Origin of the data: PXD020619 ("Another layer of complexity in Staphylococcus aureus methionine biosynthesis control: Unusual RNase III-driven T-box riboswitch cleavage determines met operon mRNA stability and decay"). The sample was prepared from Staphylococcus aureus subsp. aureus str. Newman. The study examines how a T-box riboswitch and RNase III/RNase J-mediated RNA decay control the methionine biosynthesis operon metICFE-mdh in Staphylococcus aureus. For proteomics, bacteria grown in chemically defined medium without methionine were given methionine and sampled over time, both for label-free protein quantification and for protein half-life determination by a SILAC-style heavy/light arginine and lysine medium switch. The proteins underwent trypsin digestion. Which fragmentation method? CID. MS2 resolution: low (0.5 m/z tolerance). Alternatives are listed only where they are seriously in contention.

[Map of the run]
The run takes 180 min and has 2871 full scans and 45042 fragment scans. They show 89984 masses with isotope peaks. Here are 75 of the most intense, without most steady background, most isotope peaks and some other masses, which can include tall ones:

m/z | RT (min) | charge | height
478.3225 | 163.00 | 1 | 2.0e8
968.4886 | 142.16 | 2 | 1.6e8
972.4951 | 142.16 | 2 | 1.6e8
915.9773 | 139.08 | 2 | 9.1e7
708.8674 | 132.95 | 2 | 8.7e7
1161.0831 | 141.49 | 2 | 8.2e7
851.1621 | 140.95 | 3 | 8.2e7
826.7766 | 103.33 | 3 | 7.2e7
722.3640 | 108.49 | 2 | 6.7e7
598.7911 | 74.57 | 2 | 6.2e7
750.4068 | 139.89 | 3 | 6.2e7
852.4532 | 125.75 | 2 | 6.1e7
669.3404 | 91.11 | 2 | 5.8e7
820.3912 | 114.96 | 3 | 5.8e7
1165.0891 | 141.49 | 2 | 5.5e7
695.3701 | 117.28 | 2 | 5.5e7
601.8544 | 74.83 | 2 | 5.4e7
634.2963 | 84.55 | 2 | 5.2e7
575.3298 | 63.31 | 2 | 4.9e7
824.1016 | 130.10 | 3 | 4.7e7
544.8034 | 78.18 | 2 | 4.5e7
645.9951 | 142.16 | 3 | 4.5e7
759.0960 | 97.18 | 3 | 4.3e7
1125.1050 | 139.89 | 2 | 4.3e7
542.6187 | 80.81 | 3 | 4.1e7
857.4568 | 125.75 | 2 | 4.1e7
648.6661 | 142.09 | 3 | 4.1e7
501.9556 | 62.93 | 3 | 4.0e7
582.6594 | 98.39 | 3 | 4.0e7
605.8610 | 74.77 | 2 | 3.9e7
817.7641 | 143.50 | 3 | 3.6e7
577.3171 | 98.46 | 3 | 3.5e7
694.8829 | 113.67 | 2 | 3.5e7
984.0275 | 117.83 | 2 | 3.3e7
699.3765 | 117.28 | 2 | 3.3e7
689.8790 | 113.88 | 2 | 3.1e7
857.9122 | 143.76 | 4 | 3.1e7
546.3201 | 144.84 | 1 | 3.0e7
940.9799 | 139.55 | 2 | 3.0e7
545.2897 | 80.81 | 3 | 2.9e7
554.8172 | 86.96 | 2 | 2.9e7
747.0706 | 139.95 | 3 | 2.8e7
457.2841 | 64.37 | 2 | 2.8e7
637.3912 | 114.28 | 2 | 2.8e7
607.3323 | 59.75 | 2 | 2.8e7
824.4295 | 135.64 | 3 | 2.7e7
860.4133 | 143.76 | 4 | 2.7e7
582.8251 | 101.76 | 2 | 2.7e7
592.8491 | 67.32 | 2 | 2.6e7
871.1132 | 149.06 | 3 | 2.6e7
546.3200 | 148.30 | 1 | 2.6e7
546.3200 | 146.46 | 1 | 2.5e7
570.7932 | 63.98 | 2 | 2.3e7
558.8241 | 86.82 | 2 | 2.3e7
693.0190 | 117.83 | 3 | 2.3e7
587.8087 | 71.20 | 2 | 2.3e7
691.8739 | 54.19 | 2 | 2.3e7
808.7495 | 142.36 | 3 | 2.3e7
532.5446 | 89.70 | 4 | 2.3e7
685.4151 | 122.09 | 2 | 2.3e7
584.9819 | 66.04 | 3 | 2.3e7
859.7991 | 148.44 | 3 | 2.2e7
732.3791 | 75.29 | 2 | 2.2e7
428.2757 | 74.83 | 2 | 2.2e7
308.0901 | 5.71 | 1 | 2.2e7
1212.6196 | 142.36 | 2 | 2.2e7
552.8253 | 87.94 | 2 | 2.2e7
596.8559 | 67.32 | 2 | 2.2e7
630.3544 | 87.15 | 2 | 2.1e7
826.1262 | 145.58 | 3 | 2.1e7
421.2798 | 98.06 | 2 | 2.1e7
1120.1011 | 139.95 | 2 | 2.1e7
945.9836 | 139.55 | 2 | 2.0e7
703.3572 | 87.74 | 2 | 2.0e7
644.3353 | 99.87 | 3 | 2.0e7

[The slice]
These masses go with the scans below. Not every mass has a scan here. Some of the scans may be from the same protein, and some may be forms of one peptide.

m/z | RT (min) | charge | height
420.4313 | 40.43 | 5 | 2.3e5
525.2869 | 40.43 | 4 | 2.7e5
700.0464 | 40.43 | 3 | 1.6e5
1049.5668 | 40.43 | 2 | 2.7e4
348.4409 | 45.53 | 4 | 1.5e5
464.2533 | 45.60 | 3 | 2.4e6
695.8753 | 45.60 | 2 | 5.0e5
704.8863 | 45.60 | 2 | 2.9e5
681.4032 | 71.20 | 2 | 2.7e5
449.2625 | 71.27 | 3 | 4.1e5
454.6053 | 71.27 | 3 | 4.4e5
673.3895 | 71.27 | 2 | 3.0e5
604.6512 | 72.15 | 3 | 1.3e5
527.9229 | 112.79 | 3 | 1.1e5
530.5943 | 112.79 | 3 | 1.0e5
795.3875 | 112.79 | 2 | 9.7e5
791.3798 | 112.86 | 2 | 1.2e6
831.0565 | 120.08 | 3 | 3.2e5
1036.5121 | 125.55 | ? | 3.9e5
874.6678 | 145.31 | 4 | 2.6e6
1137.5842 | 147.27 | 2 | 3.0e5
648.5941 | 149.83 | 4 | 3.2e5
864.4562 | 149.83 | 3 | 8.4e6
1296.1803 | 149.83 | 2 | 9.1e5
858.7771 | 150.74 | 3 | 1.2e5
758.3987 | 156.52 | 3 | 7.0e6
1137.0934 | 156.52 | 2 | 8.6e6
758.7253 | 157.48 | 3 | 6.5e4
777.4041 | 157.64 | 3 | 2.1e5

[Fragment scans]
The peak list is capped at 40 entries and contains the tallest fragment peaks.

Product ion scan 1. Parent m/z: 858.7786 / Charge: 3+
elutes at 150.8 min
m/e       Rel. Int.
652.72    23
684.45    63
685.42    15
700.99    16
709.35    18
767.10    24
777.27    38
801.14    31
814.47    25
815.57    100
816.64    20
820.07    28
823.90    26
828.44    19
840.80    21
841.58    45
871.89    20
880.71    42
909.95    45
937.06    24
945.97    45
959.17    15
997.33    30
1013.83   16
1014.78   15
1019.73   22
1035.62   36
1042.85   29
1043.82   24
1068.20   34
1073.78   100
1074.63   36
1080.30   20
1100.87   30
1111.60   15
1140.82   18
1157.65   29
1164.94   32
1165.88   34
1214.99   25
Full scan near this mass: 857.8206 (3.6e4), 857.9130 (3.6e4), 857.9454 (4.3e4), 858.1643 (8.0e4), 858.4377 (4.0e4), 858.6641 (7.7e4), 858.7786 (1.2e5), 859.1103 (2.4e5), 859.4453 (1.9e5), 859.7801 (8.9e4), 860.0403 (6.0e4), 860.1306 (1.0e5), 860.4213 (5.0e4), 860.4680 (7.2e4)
Proposed sequence: SGRDALEVFEEAIN[Deamidated]NIMPVLEVK, probability 0.80 / SGRDALEVFEEAINN[Deamidated]IMPVLEVK, probability 0.15
The doubt is over which residue is modified.
From: Small ribosomal subunit protein uS7 (rpsG, A6QEJ8)
Ion assignments (best match): y7 815.57; y6 684.45; b17(2+) 945.97; b16(2+) 880.71; b21(2+) 1164.94; b20(2+) 1100.87; y10 1157.65; y9 1042.85; b15(2+) 823.90; b22(2+) 1214.99; b17-H2O(2+) 937.06; b14(2+) 767.10; b12(2+) 652.72; y19(2+) 1080.30; y7 M+1 816.64; b8 828.44; b13(2+) 709.35; y6 M+1 685.42

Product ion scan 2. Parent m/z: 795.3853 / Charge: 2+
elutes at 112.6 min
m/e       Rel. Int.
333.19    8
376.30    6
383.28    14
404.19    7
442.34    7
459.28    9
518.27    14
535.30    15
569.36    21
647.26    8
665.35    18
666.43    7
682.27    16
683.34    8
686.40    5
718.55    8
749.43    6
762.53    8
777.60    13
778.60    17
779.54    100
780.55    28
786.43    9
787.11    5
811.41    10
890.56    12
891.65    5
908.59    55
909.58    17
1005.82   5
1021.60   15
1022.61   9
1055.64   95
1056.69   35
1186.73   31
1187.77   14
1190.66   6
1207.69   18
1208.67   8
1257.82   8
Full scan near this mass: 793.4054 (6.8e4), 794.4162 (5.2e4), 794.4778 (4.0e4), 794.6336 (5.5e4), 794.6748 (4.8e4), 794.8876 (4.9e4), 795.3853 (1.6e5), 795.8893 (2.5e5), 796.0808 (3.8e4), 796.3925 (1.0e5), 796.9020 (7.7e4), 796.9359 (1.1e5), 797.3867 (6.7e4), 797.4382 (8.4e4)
Proposed sequence: FANAMFEPLWNNK[Label:13C(6)15N(2)], probability 0.99
From: Glucose-6-phosphate 1-dehydrogenase (zwf, A0A0H3KGM7)
Ion assignments: y6 779.54; y8 1055.64; y7 908.59; y8 M+1 1056.69; y9 1186.73; y6 M+1 780.55; y4 569.36; b10 1207.69; b6-NH3 665.35; y7 M+1 909.58; b6 or y5 682.27; b5 535.30; b9 1021.60; y3 383.28; b5-NH3 518.27; y9 M+1 1187.77; y7-H2O or b8-H2O 890.56; b7 811.41; b9 M+1 1022.61; parent-H2O(2+) 786.43; b10 M+1 1208.67; y6-NH3 762.53; b3 333.19; y10 1257.82; b4 404.19; b6-NH3 M+1 666.43; a4 376.30; b10-NH3 1190.66; y11(2+) 686.40

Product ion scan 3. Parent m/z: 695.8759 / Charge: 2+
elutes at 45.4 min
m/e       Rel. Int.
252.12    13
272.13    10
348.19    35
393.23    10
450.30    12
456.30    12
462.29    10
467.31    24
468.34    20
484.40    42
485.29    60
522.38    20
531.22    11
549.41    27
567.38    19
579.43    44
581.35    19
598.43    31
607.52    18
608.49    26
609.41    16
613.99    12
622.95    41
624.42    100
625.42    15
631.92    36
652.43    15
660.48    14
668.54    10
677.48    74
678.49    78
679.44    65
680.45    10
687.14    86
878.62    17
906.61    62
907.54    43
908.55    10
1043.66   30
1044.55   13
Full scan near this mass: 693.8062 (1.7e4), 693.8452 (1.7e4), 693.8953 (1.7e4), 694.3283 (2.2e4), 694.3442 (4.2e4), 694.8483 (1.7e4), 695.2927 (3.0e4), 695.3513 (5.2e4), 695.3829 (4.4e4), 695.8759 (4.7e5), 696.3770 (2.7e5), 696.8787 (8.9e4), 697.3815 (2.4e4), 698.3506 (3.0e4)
Proposed sequence: RDVLPDPIHNSK, probability 0.99
From: Small ribosomal subunit protein uS7 (rpsG, A6QEJ8)
Ion assignments: parent-H2O(2+) 687.14; b8 906.61; y4 485.29; b10(2+) 579.43; y8 907.54; b4 484.40; b11(2+) 622.95; y3 348.19; y5 598.43; b9 1043.66; b4-NH3 or y4-H2O 467.31; b9(2+) 522.38; b5 or y5-NH3 581.35; a8 878.62; b9 M+1 1044.55; a4 456.30; b2 272.13; y8 M+1 908.55

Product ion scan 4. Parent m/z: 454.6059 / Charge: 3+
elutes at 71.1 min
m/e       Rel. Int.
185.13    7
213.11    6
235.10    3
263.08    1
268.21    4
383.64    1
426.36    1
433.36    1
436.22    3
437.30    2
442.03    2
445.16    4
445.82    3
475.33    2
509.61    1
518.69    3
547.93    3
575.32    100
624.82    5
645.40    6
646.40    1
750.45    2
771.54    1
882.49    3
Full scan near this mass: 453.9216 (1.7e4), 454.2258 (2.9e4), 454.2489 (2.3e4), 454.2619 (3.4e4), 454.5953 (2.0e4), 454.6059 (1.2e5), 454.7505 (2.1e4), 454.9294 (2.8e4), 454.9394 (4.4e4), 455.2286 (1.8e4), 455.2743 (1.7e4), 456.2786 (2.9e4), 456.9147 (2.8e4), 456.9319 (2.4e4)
Proposed sequence: LVIEK[Label:13C(6)15N(2)]PFGSDLK[Label:13C(6)15N(2)], probability 0.99
From: Glucose-6-phosphate 1-dehydrogenase (zwf, A0A0H3KGM7)
Ion assignments: y10(2+) 575.32; a2 185.13; b2 213.11; y11(2+) 624.82; y2 268.21; b10(2+) 547.93; y9(2+) 518.69; y7 771.54

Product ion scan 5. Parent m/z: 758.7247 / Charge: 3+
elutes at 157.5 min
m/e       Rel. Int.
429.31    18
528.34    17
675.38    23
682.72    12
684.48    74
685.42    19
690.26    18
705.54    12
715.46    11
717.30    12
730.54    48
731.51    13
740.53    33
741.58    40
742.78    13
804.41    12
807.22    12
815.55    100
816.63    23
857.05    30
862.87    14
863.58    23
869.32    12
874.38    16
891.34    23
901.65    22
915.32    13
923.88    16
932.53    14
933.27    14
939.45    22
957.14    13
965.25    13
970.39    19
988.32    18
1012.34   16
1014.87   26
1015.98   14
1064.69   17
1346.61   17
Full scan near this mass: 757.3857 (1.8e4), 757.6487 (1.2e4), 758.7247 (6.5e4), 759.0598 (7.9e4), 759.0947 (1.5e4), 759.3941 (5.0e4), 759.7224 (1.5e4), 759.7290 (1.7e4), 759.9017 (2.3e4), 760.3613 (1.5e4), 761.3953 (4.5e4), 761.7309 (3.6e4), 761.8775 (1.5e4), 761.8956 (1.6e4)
Proposed sequence: DALEVFEEAIN[Deamidated]NIMPVLEVK, probability 0.60 / DALEVFEEAINN[Deamidated]IMPVLEVK, probability 0.30
The doubt is over which residue is modified.
From: Small ribosomal subunit protein uS7 (rpsG, A6QEJ8)
Ion assignments (best match): y7 815.55; y6 684.48; b13(2+) 730.54; y7 M+1 816.63; b6 675.38; y6 M+1 685.42; y17(2+) 988.32; b4 429.31; b5 528.34; b19(2+) 1064.69; b12 1346.61; y15(2+) 874.38; y16(2+) 923.88; b7 804.41

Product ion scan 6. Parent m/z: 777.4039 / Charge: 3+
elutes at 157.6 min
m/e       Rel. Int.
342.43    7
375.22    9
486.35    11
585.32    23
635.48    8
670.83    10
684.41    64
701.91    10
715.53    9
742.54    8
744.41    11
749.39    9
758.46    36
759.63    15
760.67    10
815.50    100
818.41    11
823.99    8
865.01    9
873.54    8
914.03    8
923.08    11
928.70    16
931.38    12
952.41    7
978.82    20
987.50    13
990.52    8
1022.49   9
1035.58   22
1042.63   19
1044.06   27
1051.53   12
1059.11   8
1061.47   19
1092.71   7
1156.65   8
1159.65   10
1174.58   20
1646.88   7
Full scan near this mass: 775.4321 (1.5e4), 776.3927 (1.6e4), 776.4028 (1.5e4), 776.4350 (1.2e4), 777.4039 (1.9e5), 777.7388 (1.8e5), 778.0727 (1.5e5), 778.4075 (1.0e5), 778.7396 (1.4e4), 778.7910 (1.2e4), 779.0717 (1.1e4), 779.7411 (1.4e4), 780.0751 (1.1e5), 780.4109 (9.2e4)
Proposed sequence: [Carbamidomethyl]-DALEVFEEAINNIMPVLEVK, probability 0.65
From: Small ribosomal subunit protein uS7 (rpsG, A6QEJ8), if the peptide is right
Ion assignments: y7 815.50; y6 684.41; b13(2+) 758.46; y18(2+) 1044.06; b5 585.32; b10 1174.58; b17(2+) or y17-H2O(2+) 978.82; y9 1042.63; b9 1061.47; y8 928.70; y17(2+) 987.50; y16(2+) 923.08; b4 486.35; y12(2+) 670.83; b12(2+) 701.91; y3 375.22; b13-H2O(2+) 749.39; b8 990.52; y16-H2O(2+) 914.03; b14(2+) 823.99; y10 1156.65; y11(2+) 635.48; y15(2+) 873.54; b19(2+) 1092.71; b14 1646.88

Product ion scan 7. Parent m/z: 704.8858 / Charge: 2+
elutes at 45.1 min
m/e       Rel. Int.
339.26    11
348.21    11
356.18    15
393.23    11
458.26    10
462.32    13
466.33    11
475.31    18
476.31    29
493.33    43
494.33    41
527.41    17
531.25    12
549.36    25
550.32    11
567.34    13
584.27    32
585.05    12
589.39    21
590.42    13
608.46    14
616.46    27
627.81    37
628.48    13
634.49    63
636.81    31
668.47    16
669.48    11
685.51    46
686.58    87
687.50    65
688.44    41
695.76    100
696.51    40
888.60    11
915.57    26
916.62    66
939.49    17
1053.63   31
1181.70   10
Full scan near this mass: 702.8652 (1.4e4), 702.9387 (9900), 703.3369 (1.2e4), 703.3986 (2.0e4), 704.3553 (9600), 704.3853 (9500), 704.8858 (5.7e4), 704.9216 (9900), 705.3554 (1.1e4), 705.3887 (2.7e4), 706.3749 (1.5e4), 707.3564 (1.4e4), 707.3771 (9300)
Proposed sequence: R[Label:13C(6)15N(4)]DVLPDPIHNSK[Label:13C(6)15N(2)], probability 0.60
From: Small ribosomal subunit protein uS7 (rpsG, A6QEJ8), if the peptide is right
Ion assignments: parent-H2O(2+) 695.76; b8 916.62; y4 493.33; b11(2+) 627.81; b10(2+) 584.27; b9 1053.63; b4-H2O or y4-NH3 476.31; y8 915.57; y5-NH3 589.39; y4-H2O 475.31; b9(2+) 527.41; y3 356.18; a8 888.60; y3-NH3 339.26; a4 466.33; y8(2+) 458.26

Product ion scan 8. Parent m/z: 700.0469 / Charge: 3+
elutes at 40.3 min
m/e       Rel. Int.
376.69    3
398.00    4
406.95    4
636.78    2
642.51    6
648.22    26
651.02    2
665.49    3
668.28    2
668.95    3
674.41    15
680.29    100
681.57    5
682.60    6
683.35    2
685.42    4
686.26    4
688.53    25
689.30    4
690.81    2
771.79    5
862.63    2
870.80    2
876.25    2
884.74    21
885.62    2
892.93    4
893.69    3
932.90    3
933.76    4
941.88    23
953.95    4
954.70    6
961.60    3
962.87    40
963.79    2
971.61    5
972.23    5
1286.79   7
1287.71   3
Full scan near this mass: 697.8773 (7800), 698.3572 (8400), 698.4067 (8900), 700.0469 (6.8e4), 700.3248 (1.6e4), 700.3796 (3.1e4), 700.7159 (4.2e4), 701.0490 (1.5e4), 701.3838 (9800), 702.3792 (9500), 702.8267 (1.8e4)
Proposed sequence: RVGGSNYQVPVEVRPERR, probability 0.99
From: Small ribosomal subunit protein uS7 (rpsG, A6QEJ8)
Ion assignments: b17(2+) 962.87; y17(3+) 648.22; y7 941.88; b16(2+) or y15-H2O(2+) 884.74; b12 1286.79; y17(2+) 971.61; b14(2+) 771.79; b9 961.60; b12 M+1 1287.71; b8 862.63

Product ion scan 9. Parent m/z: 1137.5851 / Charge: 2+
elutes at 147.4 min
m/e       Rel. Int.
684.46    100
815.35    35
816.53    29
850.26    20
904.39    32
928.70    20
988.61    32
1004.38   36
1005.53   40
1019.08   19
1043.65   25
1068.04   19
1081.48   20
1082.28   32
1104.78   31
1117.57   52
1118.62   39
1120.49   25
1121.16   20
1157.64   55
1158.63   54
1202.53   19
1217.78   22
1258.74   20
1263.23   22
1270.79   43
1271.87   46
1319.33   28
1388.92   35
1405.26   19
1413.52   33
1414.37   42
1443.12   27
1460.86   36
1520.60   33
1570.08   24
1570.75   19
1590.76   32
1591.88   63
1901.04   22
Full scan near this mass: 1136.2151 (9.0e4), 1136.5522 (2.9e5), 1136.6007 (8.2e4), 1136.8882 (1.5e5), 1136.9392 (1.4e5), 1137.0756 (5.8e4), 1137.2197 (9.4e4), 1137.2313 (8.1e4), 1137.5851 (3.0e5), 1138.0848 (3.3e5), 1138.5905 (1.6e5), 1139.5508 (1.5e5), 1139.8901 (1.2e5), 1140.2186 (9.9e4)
Proposed sequence: DALEVFEEAINN[Deamidated]IMPVLEVK, probability 0.80 / DALEVFEEAIN[Deamidated]NIMPVLEVK, probability 0.10
The doubt is over which residue is modified.
From: Small ribosomal subunit protein uS7 (rpsG, A6QEJ8)
Ion assignments (best match): y6 684.46; y10 1157.64; b10 1117.57; y11 1270.79; b10 M+1 1118.62; b9 1004.38; y7 815.35; b14 1590.76; y9 1043.65; y8 928.70

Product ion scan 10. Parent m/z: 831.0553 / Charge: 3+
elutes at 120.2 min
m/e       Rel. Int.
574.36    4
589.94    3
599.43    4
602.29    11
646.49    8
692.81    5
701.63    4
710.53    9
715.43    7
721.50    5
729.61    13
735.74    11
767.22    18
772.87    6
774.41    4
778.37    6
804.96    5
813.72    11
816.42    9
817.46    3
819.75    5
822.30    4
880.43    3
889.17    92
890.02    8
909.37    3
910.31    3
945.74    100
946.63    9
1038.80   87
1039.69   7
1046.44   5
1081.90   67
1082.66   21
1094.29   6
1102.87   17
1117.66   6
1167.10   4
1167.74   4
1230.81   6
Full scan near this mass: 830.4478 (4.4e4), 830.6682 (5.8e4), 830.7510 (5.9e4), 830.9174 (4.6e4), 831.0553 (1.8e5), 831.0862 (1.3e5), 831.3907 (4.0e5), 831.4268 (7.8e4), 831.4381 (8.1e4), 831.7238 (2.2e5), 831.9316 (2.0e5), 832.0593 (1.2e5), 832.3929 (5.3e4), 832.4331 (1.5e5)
Proposed sequence: SAEQWIDELQLESHPEGGFYR, probability 0.99
From: DUF985 domain-containing protein (NWMN_0639, A0A0H3KBE4)
Ion assignments: y16(2+) 945.74; y15(2+) 889.17; y17(2+) 1038.80; y13(2+) 767.22; y18(2+) 1102.87; b5 602.29; y18(3+) 735.74; y12(2+) 710.53; y11(2+) 646.49; b6 715.43; y5 599.43; y19(2+) 1167.10; y10(2+) 589.94

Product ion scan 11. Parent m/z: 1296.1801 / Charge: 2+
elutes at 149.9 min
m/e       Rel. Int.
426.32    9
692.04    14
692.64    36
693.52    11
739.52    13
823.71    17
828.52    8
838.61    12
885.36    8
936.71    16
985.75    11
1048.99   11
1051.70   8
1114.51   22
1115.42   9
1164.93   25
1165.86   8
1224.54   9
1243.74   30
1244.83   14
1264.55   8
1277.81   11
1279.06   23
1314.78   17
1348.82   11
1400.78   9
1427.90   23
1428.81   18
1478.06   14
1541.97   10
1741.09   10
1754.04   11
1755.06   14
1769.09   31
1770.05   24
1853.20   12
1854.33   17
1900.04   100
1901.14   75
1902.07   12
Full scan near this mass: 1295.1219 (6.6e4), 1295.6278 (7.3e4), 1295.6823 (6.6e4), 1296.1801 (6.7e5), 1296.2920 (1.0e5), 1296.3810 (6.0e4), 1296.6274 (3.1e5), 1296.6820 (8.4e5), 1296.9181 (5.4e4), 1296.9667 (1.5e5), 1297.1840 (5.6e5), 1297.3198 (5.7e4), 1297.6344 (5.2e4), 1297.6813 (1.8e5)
Proposed sequence: SGR[Label:13C(6)15N(4)]DALEVFEEAINNIMPVLEVK[Label:13C(6)15N(2)], probability 0.99
From: Small ribosomal subunit protein uS7 (rpsG, A6QEJ8)
Ion assignments: b17 1900.04; b17 M+1 1901.14; y6 692.64; b16 1769.09; b11 1243.74; y10 1164.93; b16 M+1 1770.05; b13 1427.90; b10 1114.51; b13 M+1 1428.81; y7 823.71; b12 1314.78; y8 936.71; b11 M+1 1244.83; y13 1478.06; y15 M+1 1755.06; b7 739.52; b8 838.61; y16 1853.20; y12 1348.82; y11 1277.81; y6 M+1 693.52; y15 1754.04; b9 985.75; b14 1541.97; a16 1741.09; b4 426.32; y21(2+) 1224.54; b10 M+1 1115.42; y10 M+1 1165.86; b15(2+) 828.52; b16(2+) 885.36

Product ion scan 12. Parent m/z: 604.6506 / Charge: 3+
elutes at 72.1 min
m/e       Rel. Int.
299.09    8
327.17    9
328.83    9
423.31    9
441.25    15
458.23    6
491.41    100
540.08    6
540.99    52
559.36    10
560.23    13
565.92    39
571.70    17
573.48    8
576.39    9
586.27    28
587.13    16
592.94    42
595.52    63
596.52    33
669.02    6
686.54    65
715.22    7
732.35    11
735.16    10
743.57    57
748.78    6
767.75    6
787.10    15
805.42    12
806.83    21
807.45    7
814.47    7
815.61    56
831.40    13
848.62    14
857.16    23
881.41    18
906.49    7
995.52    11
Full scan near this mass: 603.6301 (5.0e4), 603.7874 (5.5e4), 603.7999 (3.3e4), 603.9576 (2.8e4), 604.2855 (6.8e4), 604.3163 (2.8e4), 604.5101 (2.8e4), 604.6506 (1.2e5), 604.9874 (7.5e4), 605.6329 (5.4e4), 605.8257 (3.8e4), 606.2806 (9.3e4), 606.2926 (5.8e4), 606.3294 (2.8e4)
Proposed sequence: [Delta:H(2)C(2)]-VGGSNYQVPVEVRPER, probability 0.35
From: Small ribosomal subunit protein uS7 (rpsG, A6QEJ8), if the peptide is right
Ion assignments: y8(2+) 491.41; y11(2+) 686.54; y12(2+) 743.57; y14(2+) 815.61; y9(2+) 540.99; b6-H2O 586.27; y13(2+) 787.10; b5 441.25; b8 831.40; b7 732.35; y5(2+) 328.83; b5-H2O 423.31; b4 327.17; a6 576.39; a4 299.09; b8-NH3 814.47; b7-NH3 715.22; y11(3+) 458.23

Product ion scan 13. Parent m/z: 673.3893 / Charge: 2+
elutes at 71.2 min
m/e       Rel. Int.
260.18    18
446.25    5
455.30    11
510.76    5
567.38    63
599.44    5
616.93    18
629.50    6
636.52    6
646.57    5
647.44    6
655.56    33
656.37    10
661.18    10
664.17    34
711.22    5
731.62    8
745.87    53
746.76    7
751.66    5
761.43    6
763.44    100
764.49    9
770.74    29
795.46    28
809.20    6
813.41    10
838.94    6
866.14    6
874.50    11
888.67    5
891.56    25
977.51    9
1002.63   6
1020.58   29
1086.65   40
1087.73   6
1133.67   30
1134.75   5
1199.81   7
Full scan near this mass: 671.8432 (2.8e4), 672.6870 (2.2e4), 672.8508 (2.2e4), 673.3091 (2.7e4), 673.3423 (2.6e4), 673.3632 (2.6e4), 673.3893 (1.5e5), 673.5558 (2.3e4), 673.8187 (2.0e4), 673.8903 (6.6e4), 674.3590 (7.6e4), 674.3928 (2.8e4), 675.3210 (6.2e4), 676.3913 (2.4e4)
Relative to scan 4, this peptide measures about 16.03 Da lighter. Moved by the same mass, divided by the ion's charge: that scan's y9(2+) to 510.76, y10(2+) to 567.38, y11(2+) to 616.93.
Proposed sequence: LVIEKPFGSDLK, probability 0.99
From: Glucose-6-phosphate 1-dehydrogenase (zwf, A0A0H3KGM7)
Ion assignments: y7 763.44; y10(2+) 567.38; b10 1086.65; parent-H2O(2+) 664.17; y10 1133.67; y9 1020.58; y8 891.56; y11(2+) 616.93; y2 260.18; b4 455.30; y8-NH3 874.50; y7 M+1 764.49; b11 1199.81; y9-H2O 1002.63; b10 M+1 1087.73; y8(2+) 446.25; y9(2+) 510.76; y10 M+1 1134.75

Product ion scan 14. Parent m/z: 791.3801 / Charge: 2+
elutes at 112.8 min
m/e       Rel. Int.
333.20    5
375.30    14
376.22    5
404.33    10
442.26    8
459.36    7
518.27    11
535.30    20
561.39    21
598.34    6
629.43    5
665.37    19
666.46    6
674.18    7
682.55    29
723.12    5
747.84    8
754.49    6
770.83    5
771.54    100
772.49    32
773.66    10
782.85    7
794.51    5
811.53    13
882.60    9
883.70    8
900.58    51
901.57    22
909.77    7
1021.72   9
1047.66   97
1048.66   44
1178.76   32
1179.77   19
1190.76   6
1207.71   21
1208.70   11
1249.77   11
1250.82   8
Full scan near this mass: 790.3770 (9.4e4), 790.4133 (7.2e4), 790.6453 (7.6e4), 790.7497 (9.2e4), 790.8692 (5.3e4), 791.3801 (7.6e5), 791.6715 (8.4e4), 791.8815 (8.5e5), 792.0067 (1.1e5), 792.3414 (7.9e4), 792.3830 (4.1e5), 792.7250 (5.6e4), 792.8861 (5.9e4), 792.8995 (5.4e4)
Relative to scan 2, this peptide measures about 8.01 Da lighter. Shared peaks include scan 2's b3, b4, b5, b7, b9 and b10. Shifted by that mass: scan 2's y3 to 375.30, y4 to 561.39, y6 to 771.54, y7 to 900.58, y8 to 1047.66.
Proposed sequence: FANAMFEPLWNNK, probability 0.99
From: Glucose-6-phosphate 1-dehydrogenase (zwf, A0A0H3KGM7)
Ion assignments: y6 771.54; y8 1047.66; y7 900.58; y8 M+1 1048.66; y6 M+1 772.49; y9 1178.76; y11(2+) or b6 682.55; y7 M+1 901.57; y4 561.39; b10 1207.71; b5 535.30; b6-NH3 665.37; y9 M+1 1179.77; y3 375.30; b7 811.53; b5-NH3 518.27; b10 M+1 1208.70; y10 1249.77; b4 404.33; y7-H2O 882.60; b9 1021.72; y10 M+1 1250.82; b6-NH3 M+1 666.46; y6-NH3 754.49; b10-NH3 1190.76; b3 333.20; y3 M+1 376.22; b7-NH3 794.51

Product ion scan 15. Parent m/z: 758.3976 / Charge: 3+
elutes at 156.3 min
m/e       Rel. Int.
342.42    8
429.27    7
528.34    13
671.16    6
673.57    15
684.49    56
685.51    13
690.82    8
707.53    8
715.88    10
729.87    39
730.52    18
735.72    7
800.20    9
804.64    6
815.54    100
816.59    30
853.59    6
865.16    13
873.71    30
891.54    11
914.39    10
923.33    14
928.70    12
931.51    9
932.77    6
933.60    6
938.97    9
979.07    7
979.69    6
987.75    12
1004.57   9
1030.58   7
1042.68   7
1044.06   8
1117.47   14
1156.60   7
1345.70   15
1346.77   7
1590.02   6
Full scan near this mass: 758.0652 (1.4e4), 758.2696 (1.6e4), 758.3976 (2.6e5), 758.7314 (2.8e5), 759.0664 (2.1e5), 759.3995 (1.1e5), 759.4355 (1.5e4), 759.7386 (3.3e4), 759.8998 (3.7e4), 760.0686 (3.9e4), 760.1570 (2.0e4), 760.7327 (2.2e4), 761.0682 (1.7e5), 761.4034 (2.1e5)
Proposed sequence: DALEVFEEAINNIMPVLEVK, probability 0.99
From: Small ribosomal subunit protein uS7 (rpsG, A6QEJ8)
Ion assignments: y7 815.54; y6 684.49; b13(2+) 729.87; y15(2+) 873.71; y7 M+1 816.59; b12(2+) 673.57; b12 1345.70; b10 1117.47; y16(2+) 923.33; b5 528.34; y6 M+1 685.51; y8 928.70; y17(2+) 987.75; y14(2+) 800.20; b9 1004.57; y18(2+) 1044.06; b12 M+1 1346.77; y9 1042.68; y13(2+) 735.72; y10 1156.60; b4 429.27; b7 804.64; y12(2+) 671.16

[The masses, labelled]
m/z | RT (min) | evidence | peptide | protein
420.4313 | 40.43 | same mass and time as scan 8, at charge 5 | RVGGSNYQVPVEVRPERR | rpsG
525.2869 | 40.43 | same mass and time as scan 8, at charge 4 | RVGGSNYQVPVEVRPERR | rpsG
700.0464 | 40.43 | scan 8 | RVGGSNYQVPVEVRPERR | rpsG
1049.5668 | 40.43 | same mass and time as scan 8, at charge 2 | RVGGSNYQVPVEVRPERR | rpsG
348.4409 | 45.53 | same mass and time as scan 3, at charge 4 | RDVLPDPIHNSK | rpsG
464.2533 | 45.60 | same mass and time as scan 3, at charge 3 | RDVLPDPIHNSK | rpsG
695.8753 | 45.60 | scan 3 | RDVLPDPIHNSK | rpsG
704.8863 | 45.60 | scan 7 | R[Label:13C(6)15N(4)]DVLPDPIHNSK[Label:13C(6)15N(2)] (uncertain) | rpsG, if the peptide is right
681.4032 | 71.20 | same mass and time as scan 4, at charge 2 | LVIEK[Label:13C(6)15N(2)]PFGSDLK[Label:13C(6)15N(2)] | zwf
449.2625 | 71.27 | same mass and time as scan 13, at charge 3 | LVIEKPFGSDLK | zwf
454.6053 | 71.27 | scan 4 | LVIEK[Label:13C(6)15N(2)]PFGSDLK[Label:13C(6)15N(2)] | zwf
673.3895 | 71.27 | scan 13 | LVIEKPFGSDLK | zwf
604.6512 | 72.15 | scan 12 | [Delta:H(2)C(2)]-VGGSNYQVPVEVRPER (only a guess) | rpsG, if the peptide is right
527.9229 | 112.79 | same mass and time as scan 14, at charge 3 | FANAMFEPLWNNK | zwf
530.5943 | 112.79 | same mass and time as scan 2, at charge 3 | FANAMFEPLWNNK[Label:13C(6)15N(2)] | zwf
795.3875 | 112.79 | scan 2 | FANAMFEPLWNNK[Label:13C(6)15N(2)] | zwf
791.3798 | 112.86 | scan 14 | FANAMFEPLWNNK | zwf
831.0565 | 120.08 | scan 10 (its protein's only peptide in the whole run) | SAEQWIDELQLESHPEGGFYR | DUF985 domain-containing protein (A0A0H3KBE4) (rests on one peptide)
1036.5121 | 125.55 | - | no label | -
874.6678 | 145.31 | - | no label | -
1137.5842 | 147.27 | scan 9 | DALEVFEEAINN[Deamidated]IMPVLEVK (site uncertain) | rpsG
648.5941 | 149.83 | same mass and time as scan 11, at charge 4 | SGR[Label:13C(6)15N(4)]DALEVFEEAINNIMPVLEVK[Label:13C(6)15N(2)] | rpsG
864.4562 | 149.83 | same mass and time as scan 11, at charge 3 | SGR[Label:13C(6)15N(4)]DALEVFEEAINNIMPVLEVK[Label:13C(6)15N(2)] | rpsG
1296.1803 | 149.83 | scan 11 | SGR[Label:13C(6)15N(4)]DALEVFEEAINNIMPVLEVK[Label:13C(6)15N(2)] | rpsG
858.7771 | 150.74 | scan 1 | SGRDALEVFEEAIN[Deamidated]NIMPVLEVK (site uncertain) | rpsG
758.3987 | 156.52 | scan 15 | DALEVFEEAINNIMPVLEVK | rpsG
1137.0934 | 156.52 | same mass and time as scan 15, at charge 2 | DALEVFEEAINNIMPVLEVK | rpsG
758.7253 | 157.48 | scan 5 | DALEVFEEAIN[Deamidated]NIMPVLEVK (site uncertain) | rpsG
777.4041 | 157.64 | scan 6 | [Carbamidomethyl]-DALEVFEEAINNIMPVLEVK (uncertain) | rpsG, if the peptide is right

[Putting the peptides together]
- Scans 1, 3, 5, 8, 9, 11 and 15: 4 peptides of Small ribosomal subunit protein uS7 (rpsG, A6QEJ8). These scans cover residues 10-21, 54-76 and 79-96 of its 156 residues. Scans 6, 7 and 12 may belong here too.
- Scans 2, 4, 13 and 14: 2 peptides of Glucose-6-phosphate 1-dehydrogenase (zwf, A0A0H3KGM7). These scans cover residues 148-159 and 197-209 of its 494 residues.